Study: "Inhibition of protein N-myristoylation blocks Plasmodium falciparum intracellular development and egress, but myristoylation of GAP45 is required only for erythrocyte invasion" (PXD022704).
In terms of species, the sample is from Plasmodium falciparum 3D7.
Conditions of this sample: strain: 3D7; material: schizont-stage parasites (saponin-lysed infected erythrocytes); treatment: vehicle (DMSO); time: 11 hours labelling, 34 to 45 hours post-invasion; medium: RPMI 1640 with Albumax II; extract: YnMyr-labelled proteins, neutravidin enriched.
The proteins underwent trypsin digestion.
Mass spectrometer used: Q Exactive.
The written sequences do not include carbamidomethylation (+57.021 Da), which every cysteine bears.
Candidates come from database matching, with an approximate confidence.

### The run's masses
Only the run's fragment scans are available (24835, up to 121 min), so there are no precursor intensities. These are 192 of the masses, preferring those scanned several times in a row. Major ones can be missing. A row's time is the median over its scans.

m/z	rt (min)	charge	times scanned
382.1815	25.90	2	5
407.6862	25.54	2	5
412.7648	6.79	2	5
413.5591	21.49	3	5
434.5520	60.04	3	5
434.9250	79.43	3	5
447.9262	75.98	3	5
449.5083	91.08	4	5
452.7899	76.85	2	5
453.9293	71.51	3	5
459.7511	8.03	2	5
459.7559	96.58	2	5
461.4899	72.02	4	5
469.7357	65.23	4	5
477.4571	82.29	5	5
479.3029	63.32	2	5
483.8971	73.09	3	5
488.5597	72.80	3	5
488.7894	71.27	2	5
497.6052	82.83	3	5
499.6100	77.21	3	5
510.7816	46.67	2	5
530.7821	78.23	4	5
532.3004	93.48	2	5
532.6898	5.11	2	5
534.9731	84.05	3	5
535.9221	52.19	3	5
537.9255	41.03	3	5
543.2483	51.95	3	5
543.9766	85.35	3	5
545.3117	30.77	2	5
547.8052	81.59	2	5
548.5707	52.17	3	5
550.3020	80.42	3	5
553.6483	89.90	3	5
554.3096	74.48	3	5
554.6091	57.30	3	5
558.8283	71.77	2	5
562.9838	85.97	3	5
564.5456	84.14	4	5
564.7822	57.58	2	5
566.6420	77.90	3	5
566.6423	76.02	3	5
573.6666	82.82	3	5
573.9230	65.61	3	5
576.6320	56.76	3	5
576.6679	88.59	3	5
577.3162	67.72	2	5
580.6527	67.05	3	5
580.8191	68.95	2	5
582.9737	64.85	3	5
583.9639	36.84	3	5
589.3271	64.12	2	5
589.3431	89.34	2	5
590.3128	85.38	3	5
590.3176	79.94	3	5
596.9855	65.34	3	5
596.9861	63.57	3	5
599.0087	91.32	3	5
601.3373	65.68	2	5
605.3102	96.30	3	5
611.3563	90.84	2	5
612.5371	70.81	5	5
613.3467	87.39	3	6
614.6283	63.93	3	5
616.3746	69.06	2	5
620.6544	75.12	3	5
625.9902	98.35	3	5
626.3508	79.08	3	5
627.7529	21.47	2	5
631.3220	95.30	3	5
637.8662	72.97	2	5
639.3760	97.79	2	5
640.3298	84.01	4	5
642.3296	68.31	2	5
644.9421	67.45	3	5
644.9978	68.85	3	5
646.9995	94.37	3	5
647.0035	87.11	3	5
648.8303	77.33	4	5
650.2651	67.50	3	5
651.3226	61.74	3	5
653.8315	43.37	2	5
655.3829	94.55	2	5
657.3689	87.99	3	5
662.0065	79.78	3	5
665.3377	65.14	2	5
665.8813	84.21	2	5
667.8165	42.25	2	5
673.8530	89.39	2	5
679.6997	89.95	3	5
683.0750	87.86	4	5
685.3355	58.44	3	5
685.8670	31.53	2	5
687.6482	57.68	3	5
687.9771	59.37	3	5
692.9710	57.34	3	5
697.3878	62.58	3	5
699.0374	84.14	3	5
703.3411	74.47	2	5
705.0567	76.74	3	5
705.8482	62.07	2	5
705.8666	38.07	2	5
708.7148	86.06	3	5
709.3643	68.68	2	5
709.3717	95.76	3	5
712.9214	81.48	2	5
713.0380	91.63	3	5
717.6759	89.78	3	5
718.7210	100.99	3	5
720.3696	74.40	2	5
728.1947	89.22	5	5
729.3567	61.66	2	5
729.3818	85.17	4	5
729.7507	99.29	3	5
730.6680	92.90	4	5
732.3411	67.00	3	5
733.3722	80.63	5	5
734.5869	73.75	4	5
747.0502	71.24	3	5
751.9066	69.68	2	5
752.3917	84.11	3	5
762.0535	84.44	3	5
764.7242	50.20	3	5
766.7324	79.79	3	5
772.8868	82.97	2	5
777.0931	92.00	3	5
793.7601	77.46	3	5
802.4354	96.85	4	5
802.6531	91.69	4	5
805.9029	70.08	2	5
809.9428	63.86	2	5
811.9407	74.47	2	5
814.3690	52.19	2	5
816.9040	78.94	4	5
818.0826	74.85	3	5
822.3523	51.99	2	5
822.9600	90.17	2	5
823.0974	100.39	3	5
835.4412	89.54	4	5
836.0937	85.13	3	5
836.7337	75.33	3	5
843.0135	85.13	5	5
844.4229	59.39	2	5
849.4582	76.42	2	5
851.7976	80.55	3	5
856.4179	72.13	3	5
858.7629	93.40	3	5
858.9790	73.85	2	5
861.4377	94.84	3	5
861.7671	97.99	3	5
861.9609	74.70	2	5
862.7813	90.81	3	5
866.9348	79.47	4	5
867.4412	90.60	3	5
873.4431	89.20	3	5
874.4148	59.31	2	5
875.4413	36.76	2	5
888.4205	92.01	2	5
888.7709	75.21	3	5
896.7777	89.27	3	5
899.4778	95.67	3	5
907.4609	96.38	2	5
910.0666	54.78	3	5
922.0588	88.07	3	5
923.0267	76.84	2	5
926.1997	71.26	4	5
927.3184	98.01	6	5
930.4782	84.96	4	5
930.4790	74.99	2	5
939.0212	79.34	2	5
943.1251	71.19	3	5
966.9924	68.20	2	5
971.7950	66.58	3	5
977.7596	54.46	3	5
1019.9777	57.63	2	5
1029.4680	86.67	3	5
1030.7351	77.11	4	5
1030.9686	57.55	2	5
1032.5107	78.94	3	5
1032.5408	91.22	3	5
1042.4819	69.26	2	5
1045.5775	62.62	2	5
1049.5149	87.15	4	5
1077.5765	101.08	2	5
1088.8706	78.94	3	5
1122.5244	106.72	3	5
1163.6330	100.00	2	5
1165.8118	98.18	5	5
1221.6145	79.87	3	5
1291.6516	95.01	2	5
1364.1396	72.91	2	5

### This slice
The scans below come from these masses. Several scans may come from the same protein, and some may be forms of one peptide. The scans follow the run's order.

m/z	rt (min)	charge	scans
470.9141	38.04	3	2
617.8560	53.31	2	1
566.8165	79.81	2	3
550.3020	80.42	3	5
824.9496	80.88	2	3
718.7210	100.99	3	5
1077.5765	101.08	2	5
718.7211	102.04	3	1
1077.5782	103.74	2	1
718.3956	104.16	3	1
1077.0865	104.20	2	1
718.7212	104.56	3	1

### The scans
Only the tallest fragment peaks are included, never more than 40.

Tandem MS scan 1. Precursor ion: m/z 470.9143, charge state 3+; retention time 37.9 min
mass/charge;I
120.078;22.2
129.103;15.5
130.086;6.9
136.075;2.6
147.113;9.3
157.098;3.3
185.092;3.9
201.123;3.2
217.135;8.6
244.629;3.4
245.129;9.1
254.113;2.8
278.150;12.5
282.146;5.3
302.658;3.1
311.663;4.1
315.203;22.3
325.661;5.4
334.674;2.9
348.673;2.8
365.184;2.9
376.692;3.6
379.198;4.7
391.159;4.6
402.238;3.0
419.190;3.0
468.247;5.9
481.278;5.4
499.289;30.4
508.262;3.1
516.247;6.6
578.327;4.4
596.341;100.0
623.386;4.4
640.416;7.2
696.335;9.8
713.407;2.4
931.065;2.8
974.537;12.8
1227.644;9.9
Ranking:
1. FPSSPPTTPPSPAK (0.99)
Annotated peaks: [(596.34, "y6"), (499.29, "y5"), (315.20, "y3"), (129.10, "y1-H2O"), (974.54, "y10-H2O"), (696.34, "b7-H2O"), (147.11, "y1"), (245.13, "b2"), (217.14, "a2"), (130.09, "y1-NH3"), (516.25, "b5"), (481.28, "y5-H2O"), (282.15, "int(SPP)"), (379.20, "int(PPSP)"), (578.33, "y6-H2O"), (185.09, "int(PS)"), (157.10, "int(PS-CO)"), (201.12, "y2-NH3"), (419.19, "b4"), (402.24, "y4")]

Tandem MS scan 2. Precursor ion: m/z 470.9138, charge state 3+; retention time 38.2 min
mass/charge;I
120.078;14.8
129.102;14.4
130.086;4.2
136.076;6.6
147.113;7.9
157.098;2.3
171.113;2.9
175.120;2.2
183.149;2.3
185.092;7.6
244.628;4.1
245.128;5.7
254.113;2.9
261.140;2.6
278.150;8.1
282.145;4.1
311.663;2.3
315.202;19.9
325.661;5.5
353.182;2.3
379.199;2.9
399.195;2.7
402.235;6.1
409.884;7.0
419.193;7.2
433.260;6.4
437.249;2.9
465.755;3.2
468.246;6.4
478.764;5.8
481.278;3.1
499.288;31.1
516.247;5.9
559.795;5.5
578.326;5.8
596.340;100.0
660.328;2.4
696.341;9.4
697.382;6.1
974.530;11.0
Same precursor as scan 1 and at about the same time. Recurring here: scan 1's b2, b4, b5, y1, y3, y4, y5 and y6.
Ranking:
1. FPSSPPTTPPSPAK (0.99)
Annotated peaks: [(596.34, "y6"), (499.29, "y5"), (315.20, "y3"), (129.10, "y1-H2O"), (974.53, "y10-H2O"), (696.34, "b7-H2O"), (147.11, "y1"), (185.09, "int(PS)"), (419.19, "b4"), (697.38, "y7"), (402.24, "y4"), (516.25, "b5"), (578.33, "y6-H2O"), (245.13, "b2"), (130.09, "y1-NH3"), (282.15, "int(SPP)"), (481.28, "y5-H2O"), (379.20, "int(PPSP)"), (157.10, "int(PS-CO)"), (353.18, "int(PSPA)")]

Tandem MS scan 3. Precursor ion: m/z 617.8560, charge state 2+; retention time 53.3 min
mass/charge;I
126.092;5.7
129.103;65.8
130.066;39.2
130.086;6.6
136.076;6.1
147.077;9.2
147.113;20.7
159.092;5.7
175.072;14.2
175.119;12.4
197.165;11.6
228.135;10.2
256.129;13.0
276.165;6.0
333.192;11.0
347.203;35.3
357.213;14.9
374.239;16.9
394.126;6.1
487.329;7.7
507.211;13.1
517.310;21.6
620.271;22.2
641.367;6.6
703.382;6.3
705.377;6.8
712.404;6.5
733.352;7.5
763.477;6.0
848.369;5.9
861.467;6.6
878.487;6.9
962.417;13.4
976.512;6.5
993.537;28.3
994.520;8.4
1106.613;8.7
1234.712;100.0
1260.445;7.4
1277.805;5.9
Ranking:
1. KIDDYLINLK (0.99)
Annotated peaks: [(1234.71, "p"), (129.10, "y1-H2O"), (993.54, "y8"), (147.11, "y1"), (374.24, "y3"), (357.21, "b3"), (507.21, "int(IDDY)"), (1106.61, "y9"), (487.33, "y4"), (878.49, "y7"), (861.47, "b7"), (130.09, "y1-NH3"), (976.51, "y8-NH3"), (394.13, "int(DDY)"), (136.08, "Y immonium"), (763.48, "y6")]

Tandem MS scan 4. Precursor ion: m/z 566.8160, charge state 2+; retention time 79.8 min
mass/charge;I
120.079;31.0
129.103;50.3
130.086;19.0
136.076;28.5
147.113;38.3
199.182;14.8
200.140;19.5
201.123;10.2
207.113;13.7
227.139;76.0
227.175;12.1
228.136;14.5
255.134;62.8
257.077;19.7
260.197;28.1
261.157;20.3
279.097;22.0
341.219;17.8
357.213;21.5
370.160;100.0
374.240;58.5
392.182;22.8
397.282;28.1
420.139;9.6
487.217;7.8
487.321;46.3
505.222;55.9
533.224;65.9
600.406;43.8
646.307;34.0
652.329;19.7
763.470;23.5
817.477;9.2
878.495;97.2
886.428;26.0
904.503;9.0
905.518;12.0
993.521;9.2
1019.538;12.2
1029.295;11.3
Against scan 3, the neutral mass is about 102.08 Da lighter. The peaks in common include that scan's y1, y3, y4, y6, y7 and y8. Shifted by that mass: scan 3's b3 to 255.13 (b2 here).
Ranking:
1. [+26.0157]-IDDYLINLK (0.90)
Annotated peaks: [(370.16, "b3"), (878.50, "y7"), (227.14, "a2"), (533.22, "b4"), (255.13, "b2"), (374.24, "y3"), (129.10, "y1-H2O"), (487.32, "y4"), (600.41, "y5"), (147.11, "y1"), (646.31, "b5"), (136.08, "Y immonium"), (260.20, "y2"), (763.47, "y6"), (392.18, "int(DYL)"), (279.10, "int(DY)"), (357.21, "y3-NH3"), (200.14, "int(IN-CO)"), (130.09, "y1-NH3"), (341.22, "int(LIN)"), (199.18, "int(LI-CO)"), (228.14, "int(IN)"), (227.18, "int(LI)"), (993.52, "y8")]

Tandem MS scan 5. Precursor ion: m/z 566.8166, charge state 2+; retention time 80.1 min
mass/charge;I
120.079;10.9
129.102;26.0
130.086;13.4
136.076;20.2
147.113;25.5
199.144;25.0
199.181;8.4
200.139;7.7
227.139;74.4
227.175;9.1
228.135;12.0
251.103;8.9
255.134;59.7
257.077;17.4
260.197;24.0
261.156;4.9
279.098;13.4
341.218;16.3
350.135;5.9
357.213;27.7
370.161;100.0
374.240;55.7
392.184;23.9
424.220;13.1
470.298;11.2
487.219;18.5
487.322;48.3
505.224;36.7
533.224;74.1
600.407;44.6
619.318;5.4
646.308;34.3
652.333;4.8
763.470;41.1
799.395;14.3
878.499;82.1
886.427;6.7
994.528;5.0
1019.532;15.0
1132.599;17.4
Same precursor as scan 4 and at about the same time. The peaks in common include scan 4's b5, y1, y2, y3, y4, y5, y6 and y7.
Ranking:
1. [+26.0157]-IDDYLINLK (0.90)
Annotated peaks: [(370.16, "b3"), (878.50, "y7"), (227.14, "a2"), (533.22, "b4"), (255.13, "b2"), (374.24, "y3"), (487.32, "y4"), (600.41, "y5"), (763.47, "y6"), (646.31, "b5"), (357.21, "y3-NH3"), (129.10, "y1-H2O"), (147.11, "y1"), (260.20, "y2"), (392.18, "int(DYL)"), (136.08, "Y immonium"), (341.22, "int(LIN)"), (130.09, "y1-NH3"), (279.10, "int(DY)"), (228.14, "int(IN)"), (470.30, "y4-NH3"), (227.18, "int(LI)"), (251.10, "int(DY-CO)"), (199.18, "int(LI-CO)"), (200.14, "int(IN-CO)")]

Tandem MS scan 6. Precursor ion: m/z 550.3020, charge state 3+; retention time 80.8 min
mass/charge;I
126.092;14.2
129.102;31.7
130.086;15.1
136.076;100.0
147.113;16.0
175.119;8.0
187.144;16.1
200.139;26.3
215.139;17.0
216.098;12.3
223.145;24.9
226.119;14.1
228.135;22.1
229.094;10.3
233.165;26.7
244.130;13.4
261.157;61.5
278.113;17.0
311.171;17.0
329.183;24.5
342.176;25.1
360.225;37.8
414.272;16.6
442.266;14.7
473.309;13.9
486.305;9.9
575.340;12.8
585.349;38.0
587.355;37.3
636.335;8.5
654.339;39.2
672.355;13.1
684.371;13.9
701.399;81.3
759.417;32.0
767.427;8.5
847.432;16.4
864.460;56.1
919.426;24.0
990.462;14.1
Ranking:
1. LTNIETLYNNLVNK (0.99)
Annotated peaks: [(136.08, "Y immonium"), (701.40, "y6"), (261.16, "y2"), (864.46, "y7"), (360.23, "y3"), (587.36, "y5"), (129.10, "y1-H2O"), (200.14, "int(NI-CO)"), (342.18, "int(NNL)"), (329.18, "b3"), (228.14, "int(NI)"), (278.11, "int(YN)"), (215.14, "b2"), (311.17, "b3-H2O"), (414.27, "a4"), (847.43, "y7-NH3"), (187.14, "a2"), (147.11, "y1"), (130.09, "y1-NH3"), (442.27, "b4"), (684.37, "y6-NH3"), (473.31, "y4"), (244.13, "y2-NH3"), (672.36, "b6"), (216.10, "int(TN)"), (229.09, "int(NN)"), (767.43, "b7-H2O")]

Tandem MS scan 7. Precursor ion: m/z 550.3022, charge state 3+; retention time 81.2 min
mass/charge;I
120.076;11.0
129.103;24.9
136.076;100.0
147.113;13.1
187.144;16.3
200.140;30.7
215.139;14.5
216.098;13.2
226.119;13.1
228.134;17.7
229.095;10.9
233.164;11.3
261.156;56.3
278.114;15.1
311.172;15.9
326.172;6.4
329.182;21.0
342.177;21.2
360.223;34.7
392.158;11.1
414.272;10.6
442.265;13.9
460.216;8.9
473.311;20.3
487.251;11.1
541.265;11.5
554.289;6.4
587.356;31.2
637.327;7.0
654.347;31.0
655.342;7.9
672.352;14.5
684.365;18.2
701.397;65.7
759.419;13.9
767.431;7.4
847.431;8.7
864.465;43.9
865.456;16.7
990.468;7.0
Same precursor as scan 6 and at about the same time. The peaks in common include scan 6's b6, y1, y2, y3, y4, y5, y6 and y7.
Ranking:
1. LTNIETLYNNLVNK (0.99)
Annotated peaks: [(136.08, "Y immonium"), (701.40, "y6"), (261.16, "y2"), (864.47, "y7"), (360.22, "y3"), (587.36, "y5"), (654.35, "b6-H2O"), (200.14, "int(NI-CO)"), (129.10, "y1-H2O"), (342.18, "int(NNL)"), (329.18, "b3"), (473.31, "y4"), (684.37, "y6-NH3"), (228.13, "int(NI)"), (187.14, "a2"), (311.17, "b3-H2O"), (278.11, "int(YN)"), (672.35, "b6"), (215.14, "b2"), (442.27, "b4"), (216.10, "int(TN)"), (147.11, "y1"), (392.16, "int(YNN)"), (229.10, "int(NN)"), (414.27, "a4"), (847.43, "y7-NH3"), (655.34, "b6-NH3"), (767.43, "b7-H2O"), (554.29, "b5-NH3")]

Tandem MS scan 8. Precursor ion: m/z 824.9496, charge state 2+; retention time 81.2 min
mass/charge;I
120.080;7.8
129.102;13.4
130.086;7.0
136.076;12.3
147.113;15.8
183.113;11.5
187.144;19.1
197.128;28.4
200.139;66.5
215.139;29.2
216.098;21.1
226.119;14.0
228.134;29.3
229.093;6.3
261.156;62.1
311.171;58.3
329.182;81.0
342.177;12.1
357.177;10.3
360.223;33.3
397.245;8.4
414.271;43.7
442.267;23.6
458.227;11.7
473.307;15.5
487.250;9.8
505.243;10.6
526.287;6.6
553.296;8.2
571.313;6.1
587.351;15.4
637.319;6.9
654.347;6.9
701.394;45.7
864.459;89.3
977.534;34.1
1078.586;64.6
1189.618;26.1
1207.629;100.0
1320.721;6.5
The same neutral mass as scan 7, in a different charge state and at about the same time. The peaks in common include scan 7's b4, y1, y2, y3, y4, y5, y6 and y7.
Ranking:
1. LTNIETLYNNLVNK (0.99)
Annotated peaks: [(1207.63, "y10"), (864.46, "y7"), (329.18, "b3"), (200.14, "int(NI-CO)"), (1078.59, "y9"), (261.16, "y2"), (311.17, "b3-H2O"), (701.39, "y6"), (414.27, "a4"), (977.53, "y8"), (360.22, "y3"), (228.13, "int(NI)"), (215.14, "b2"), (197.13, "b2-H2O"), (1189.62, "y10-H2O"), (442.27, "b4"), (216.10, "int(TN)"), (187.14, "a2"), (147.11, "y1"), (473.31, "y4"), (587.35, "y5"), (129.10, "y1-H2O"), (136.08, "Y immonium"), (342.18, "int(NNL)"), (458.23, "int(TNIE)"), (505.24, "int(LYNN)"), (357.18, "int(NIE)"), (553.30, "b5-H2O"), (130.09, "y1-NH3"), (654.35, "b6-H2O"), (1320.72, "y11"), (229.09, "int(NN)"), (571.31, "b5")]

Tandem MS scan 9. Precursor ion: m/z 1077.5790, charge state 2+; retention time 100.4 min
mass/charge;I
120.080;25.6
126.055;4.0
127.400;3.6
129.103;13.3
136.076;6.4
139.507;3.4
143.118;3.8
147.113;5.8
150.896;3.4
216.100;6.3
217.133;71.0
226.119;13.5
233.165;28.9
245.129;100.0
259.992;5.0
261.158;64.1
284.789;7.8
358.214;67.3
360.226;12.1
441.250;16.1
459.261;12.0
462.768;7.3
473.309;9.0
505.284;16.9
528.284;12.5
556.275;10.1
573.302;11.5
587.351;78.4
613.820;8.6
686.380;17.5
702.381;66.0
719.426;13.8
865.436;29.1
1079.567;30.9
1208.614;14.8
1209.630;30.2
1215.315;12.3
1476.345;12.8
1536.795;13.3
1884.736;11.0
Relative to scan 7, this peptide measures about 505.26 Da heavier. Shared peaks include that scan's y1, y3, y4 and y5.
Ranking:
1. FLPFLTNIETLYN[+0.9840]NLVNK (0.95)
Annotated peaks: [(245.13, "int(PF)"), (587.35, "y5"), (217.13, "int(PF-CO)"), (358.21, "b3"), (702.38, "y6"), (261.16, "b2"), (1079.57, "y9"), (865.44, "y7"), (233.17, "a2"), (120.08, "F immonium"), (505.28, "b4"), (441.25, "int(NLVN)"), (1208.61, "y10"), (719.43, "b6"), (129.10, "y1-H2O"), (1536.80, "y13"), (360.23, "y3"), (459.26, "int(PFLT)"), (573.30, "int(PFLTN)"), (473.31, "y4"), (136.08, "Y immonium"), (216.10, "int(TN)"), (147.11, "y1")]

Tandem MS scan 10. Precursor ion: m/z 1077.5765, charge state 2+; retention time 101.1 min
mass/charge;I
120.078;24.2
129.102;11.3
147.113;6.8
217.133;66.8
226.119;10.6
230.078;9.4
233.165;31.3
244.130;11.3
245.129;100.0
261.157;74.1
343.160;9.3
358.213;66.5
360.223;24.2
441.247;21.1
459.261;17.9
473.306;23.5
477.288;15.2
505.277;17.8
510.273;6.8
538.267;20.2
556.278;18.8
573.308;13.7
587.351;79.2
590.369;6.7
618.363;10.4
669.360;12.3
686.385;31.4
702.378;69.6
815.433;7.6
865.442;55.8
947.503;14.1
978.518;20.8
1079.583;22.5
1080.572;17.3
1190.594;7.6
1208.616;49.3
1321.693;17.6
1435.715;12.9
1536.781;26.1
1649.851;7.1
Same precursor as scan 9. Shared peaks include scan 9's y3, y4, y5, y6, y7, y9, y10 and y13.
Ranking:
1. FLPFLTNIETLYN[+0.9840]NLVNK (0.90)
2. FLPFLTNIETLYNN[+0.9840]LVNK (0.05)
Annotated peaks, taking the likeliest candidate: [(245.13, "int(PF)"), (587.35, "y5"), (261.16, "b2"), (702.38, "y6"), (217.13, "int(PF-CO)"), (358.21, "b3"), (865.44, "y7"), (1208.62, "y10"), (686.39, "int(PFLTNI)"), (233.17, "a2"), (1536.78, "y13"), (120.08, "F immonium"), (360.22, "y3"), (473.31, "y4"), (1079.58, "y9"), (441.25, "int(NLVN)"), (978.52, "y8"), (459.26, "int(PFLT)"), (505.28, "b4"), (1321.69, "y11"), (477.29, "a4"), (947.50, "y16²⁺"), (1435.72, "y12"), (244.13, "y2-NH3"), (129.10, "y1-H2O"), (618.36, "b5"), (230.08, "int(N[+0.9840]N)"), (343.16, "int(N[+0.9840]NL)"), (815.43, "b7-H2O"), (1190.59, "y10-H2O"), (1649.85, "y14"), (147.11, "y1"), (590.37, "a5")]

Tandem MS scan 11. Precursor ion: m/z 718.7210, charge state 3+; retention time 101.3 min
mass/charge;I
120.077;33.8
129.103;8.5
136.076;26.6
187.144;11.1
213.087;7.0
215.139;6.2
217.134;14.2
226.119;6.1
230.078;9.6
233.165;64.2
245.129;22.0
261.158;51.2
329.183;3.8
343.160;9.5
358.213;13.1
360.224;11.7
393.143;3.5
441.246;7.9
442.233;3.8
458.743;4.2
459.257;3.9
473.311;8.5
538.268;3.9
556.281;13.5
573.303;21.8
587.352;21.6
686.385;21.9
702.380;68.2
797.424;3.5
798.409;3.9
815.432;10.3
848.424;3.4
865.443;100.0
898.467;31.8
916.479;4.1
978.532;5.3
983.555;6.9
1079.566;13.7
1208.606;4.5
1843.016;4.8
The same neutral mass as scan 9, at another charge. The peaks in common include scan 9's b3, y3, y4, y5, y6, y7, y9 and y10.
Ranking:
1. FLPFLTNIETLYN[+0.9840]NLVNK (0.95)
2. FLPFLTNIETLYNN[+0.9840]LVNK (0.05)
Annotated peaks, taking the likeliest candidate: [(865.44, "y7"), (702.38, "y6"), (233.17, "a2"), (261.16, "b2"), (136.08, "Y immonium"), (245.13, "int(PF)"), (686.39, "int(PFLTNI)"), (573.30, "int(PFLTN)"), (587.35, "y5"), (217.13, "int(PF-CO)"), (1079.57, "y9"), (358.21, "b3"), (360.22, "y3"), (187.14, "int(LT-CO)"), (815.43, "b7-H2O"), (230.08, "int(N[+0.9840]N)"), (343.16, "int(N[+0.9840]NL)"), (129.10, "y1-H2O"), (473.31, "y4"), (441.25, "int(NLVN)"), (215.14, "int(LT)"), (978.53, "y8"), (1208.61, "y10"), (329.18, "int(LTN)"), (442.23, "int(N[+0.9840]NLV)"), (393.14, "int(YN[+0.9840]N)"), (848.42, "y7-NH3")]

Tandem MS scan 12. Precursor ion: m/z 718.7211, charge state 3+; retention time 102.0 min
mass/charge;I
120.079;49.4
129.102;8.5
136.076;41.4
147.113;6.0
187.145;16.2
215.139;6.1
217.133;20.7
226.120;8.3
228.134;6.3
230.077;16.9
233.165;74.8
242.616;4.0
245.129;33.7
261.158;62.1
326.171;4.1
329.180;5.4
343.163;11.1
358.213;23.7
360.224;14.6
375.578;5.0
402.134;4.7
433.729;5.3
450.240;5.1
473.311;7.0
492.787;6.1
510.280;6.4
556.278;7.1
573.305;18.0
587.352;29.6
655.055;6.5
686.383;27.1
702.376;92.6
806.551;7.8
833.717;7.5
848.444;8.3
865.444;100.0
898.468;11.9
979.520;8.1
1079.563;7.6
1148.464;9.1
The same precursor as scan 11. Recurring here: scan 11's b2, b3, y3, y4, y5, y6, y7 and y9.
Ranking:
1. FLPFLTNIETLYN[+0.9840]NLVNK (0.95)
Annotated peaks: [(865.44, "y7"), (702.38, "y6"), (233.17, "a2"), (261.16, "b2"), (120.08, "F immonium"), (136.08, "Y immonium"), (245.13, "int(PF)"), (587.35, "y5"), (686.38, "int(PFLTNI)"), (358.21, "b3"), (217.13, "int(PF-CO)"), (573.31, "int(PFLTN)"), (230.08, "int(N[+0.9840]N)"), (187.15, "int(LT-CO)"), (360.22, "y3"), (343.16, "int(N[+0.9840]NL)"), (129.10, "y1-H2O"), (1079.56, "y9"), (473.31, "y4"), (228.13, "int(NI)"), (215.14, "int(LT)"), (147.11, "y1"), (329.18, "int(LTN)")]

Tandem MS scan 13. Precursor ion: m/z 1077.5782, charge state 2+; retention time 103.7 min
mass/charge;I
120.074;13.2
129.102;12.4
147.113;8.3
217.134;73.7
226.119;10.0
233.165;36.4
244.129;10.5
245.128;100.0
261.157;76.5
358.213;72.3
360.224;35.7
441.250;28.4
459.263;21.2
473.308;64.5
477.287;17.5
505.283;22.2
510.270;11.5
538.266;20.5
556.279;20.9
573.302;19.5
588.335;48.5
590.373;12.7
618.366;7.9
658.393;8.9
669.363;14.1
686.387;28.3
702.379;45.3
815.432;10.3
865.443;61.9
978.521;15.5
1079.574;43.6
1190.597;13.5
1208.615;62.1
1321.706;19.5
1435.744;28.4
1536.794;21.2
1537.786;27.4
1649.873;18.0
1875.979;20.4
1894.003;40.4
The same neutral mass as scan 12, in a different charge state, but 2 min later. A modification may sit on another residue here, which would move the fragments between the two sites. The peaks in common include scan 12's b2, b3, y1, y3, y4, y6, y7 and y9.
Ranking:
1. FLPFLTNIETLYNN[+0.9840]LVNK (0.95)
Annotated peaks: [(245.13, "int(PF)"), (261.16, "b2"), (217.13, "int(PF-CO)"), (358.21, "b3"), (473.31, "y4"), (1208.62, "y10"), (865.44, "y7"), (588.34, "y5"), (702.38, "y6"), (1079.57, "y9"), (1894.00, "b16"), (233.17, "a2"), (360.22, "y3"), (1435.74, "y12"), (686.39, "int(PFLTNI)"), (1537.79, "y13 iso1"), (505.28, "b4"), (459.26, "int(PFLT)"), (1536.79, "y13"), (1875.98, "b16-H2O"), (573.30, "int(PFLTN)"), (1321.71, "y11"), (1649.87, "y14"), (477.29, "a4"), (978.52, "y8"), (1190.60, "y10-H2O"), (590.37, "a5"), (129.10, "y1-H2O"), (244.13, "y2-NH3"), (147.11, "y1"), (618.37, "b5")]

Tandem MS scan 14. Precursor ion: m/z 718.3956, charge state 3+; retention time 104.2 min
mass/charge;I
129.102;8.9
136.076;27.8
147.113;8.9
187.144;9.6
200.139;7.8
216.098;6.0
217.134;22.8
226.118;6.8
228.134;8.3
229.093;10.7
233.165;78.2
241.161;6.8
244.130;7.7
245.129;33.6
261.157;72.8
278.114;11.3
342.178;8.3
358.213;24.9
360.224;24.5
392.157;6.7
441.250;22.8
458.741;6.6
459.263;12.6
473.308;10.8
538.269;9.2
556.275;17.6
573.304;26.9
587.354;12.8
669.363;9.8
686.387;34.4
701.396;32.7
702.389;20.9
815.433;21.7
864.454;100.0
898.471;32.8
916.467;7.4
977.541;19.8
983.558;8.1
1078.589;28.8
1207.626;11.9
Relative to scan 10, the neutral mass is about 0.97 Da lighter. Recurring here: that scan's b2, b3, y1, y3, y4 and y5. Shifted by that mass: that scan's y6 to 701.40, y7 to 864.45, y8 to 977.54, y9 to 1078.59, y10 to 1207.63.
Ranking:
1. FLPFLTNIETLYNNLVNK (0.99)
Annotated peaks: [(864.45, "y7"), (233.17, "a2"), (261.16, "b2"), (686.39, "int(PFLTNI)"), (245.13, "int(PF)"), (898.47, "y15²⁺"), (701.40, "y6"), (1078.59, "y9"), (136.08, "Y immonium"), (573.30, "int(PFLTN)"), (358.21, "b3"), (360.22, "y3"), (217.13, "int(PF-CO)"), (815.43, "b7-H2O"), (977.54, "y8"), (587.35, "y5"), (459.26, "int(PFLT)"), (1207.63, "y10"), (278.11, "int(YN)"), (473.31, "y4"), (229.09, "int(NN)"), (147.11, "y1"), (129.10, "y1-H2O"), (342.18, "int(NNL)"), (228.13, "int(NI)"), (200.14, "int(NI-CO)"), (244.13, "y2-NH3"), (392.16, "int(YNN)"), (216.10, "int(TN)")]

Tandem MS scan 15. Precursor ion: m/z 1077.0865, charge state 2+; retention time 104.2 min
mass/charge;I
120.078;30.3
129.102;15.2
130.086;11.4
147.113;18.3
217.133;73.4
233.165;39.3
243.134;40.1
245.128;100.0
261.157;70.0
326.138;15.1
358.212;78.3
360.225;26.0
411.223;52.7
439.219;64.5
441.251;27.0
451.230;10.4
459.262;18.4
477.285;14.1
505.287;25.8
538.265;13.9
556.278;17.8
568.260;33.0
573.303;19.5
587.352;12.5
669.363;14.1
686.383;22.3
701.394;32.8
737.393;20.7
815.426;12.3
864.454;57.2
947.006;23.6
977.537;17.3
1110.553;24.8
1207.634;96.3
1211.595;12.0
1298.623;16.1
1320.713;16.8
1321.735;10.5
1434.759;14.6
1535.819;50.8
Same neutral mass as scan 14, at another charge and at about the same time. The peaks in common include that scan's b3, y1, y3, y5, y6, y7, y8 and y10.
Ranking:
1. FLPFLTNIETLYNNLVNK (0.99)
Annotated peaks: [(245.13, "int(PF)"), (1207.63, "y10"), (358.21, "b3"), (217.13, "int(PF-CO)"), (261.16, "b2"), (864.45, "y7"), (1535.82, "y13"), (243.13, "int(IE)"), (233.17, "a2"), (701.39, "y6"), (120.08, "F immonium"), (360.23, "y3"), (505.29, "b4"), (947.01, "y16²⁺"), (686.38, "int(PFLTNI)"), (573.30, "int(PFLTN)"), (459.26, "int(PFLT)"), (147.11, "y1"), (977.54, "y8"), (1320.71, "y11"), (129.10, "y1-H2O"), (1434.76, "y12"), (477.29, "a4"), (587.35, "y5"), (130.09, "y1-NH3")]

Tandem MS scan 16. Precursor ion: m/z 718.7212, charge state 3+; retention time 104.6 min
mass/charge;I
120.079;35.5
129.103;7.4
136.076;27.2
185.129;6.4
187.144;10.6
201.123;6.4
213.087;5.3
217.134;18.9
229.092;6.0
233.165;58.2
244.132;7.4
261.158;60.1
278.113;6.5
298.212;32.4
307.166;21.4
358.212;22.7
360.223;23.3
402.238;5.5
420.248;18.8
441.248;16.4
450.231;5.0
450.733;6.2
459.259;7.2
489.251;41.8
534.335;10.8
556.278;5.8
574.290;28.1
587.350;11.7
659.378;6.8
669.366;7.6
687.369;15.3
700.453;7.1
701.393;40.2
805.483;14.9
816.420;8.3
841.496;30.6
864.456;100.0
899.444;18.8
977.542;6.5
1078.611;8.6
Same neutral mass as scan 13, at another charge. A modification may sit on another residue here, which would move the fragments between the two sites. Recurring here: scan 13's b2, b3 and y3.
Ranking:
1. FLPFLTN[+0.9840]IETLYNNLVNK (0.90)
Annotated peaks: [(864.46, "y7"), (261.16, "b2"), (233.17, "a2"), (701.39, "y6"), (120.08, "F immonium"), (574.29, "int(PFLTN[+0.9840])"), (136.08, "Y immonium"), (360.22, "y3"), (358.21, "b3"), (441.25, "int(NNLV)"), (687.37, "int(PFLTN[+0.9840]I)"), (587.35, "y5"), (816.42, "b7-H2O"), (129.10, "y1-H2O"), (244.13, "y2-NH3"), (459.26, "int(PFLT)"), (977.54, "y8"), (278.11, "int(YN)"), (229.09, "int(NN)")]

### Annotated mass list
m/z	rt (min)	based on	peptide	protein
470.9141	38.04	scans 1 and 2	FPSSPPTTPPSPAK	MSP1
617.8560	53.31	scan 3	KIDDYLINLK	MSP1
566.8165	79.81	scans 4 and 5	[+26.0157]-IDDYLINLK	MSP1
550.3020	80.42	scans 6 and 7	LTNIETLYNNLVNK	MSP1
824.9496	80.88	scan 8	LTNIETLYNNLVNK	MSP1
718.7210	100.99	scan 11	FLPFLTNIETLYN[+0.9840]NLVNK (site uncertain)	MSP1
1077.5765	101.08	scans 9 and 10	FLPFLTNIETLYN[+0.9840]NLVNK	MSP1
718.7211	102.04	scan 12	FLPFLTNIETLYN[+0.9840]NLVNK	MSP1
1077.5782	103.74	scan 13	FLPFLTNIETLYNN[+0.9840]LVNK	MSP1
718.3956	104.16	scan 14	FLPFLTNIETLYNNLVNK	MSP1
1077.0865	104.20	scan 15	FLPFLTNIETLYNNLVNK	MSP1
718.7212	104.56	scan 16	FLPFLTN[+0.9840]IETLYNNLVNK	MSP1

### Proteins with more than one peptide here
- Scans 1, 2, 3, 4, 5, 6, 7, 8, 9, 10, 11, 12, 13, 14, 15 and 16: 5 peptides of Merozoite surface protein 1 (MSP1, Q8I0U8). These scans cover residues 1473-1486 and 1496-1522 of its 1720 residues.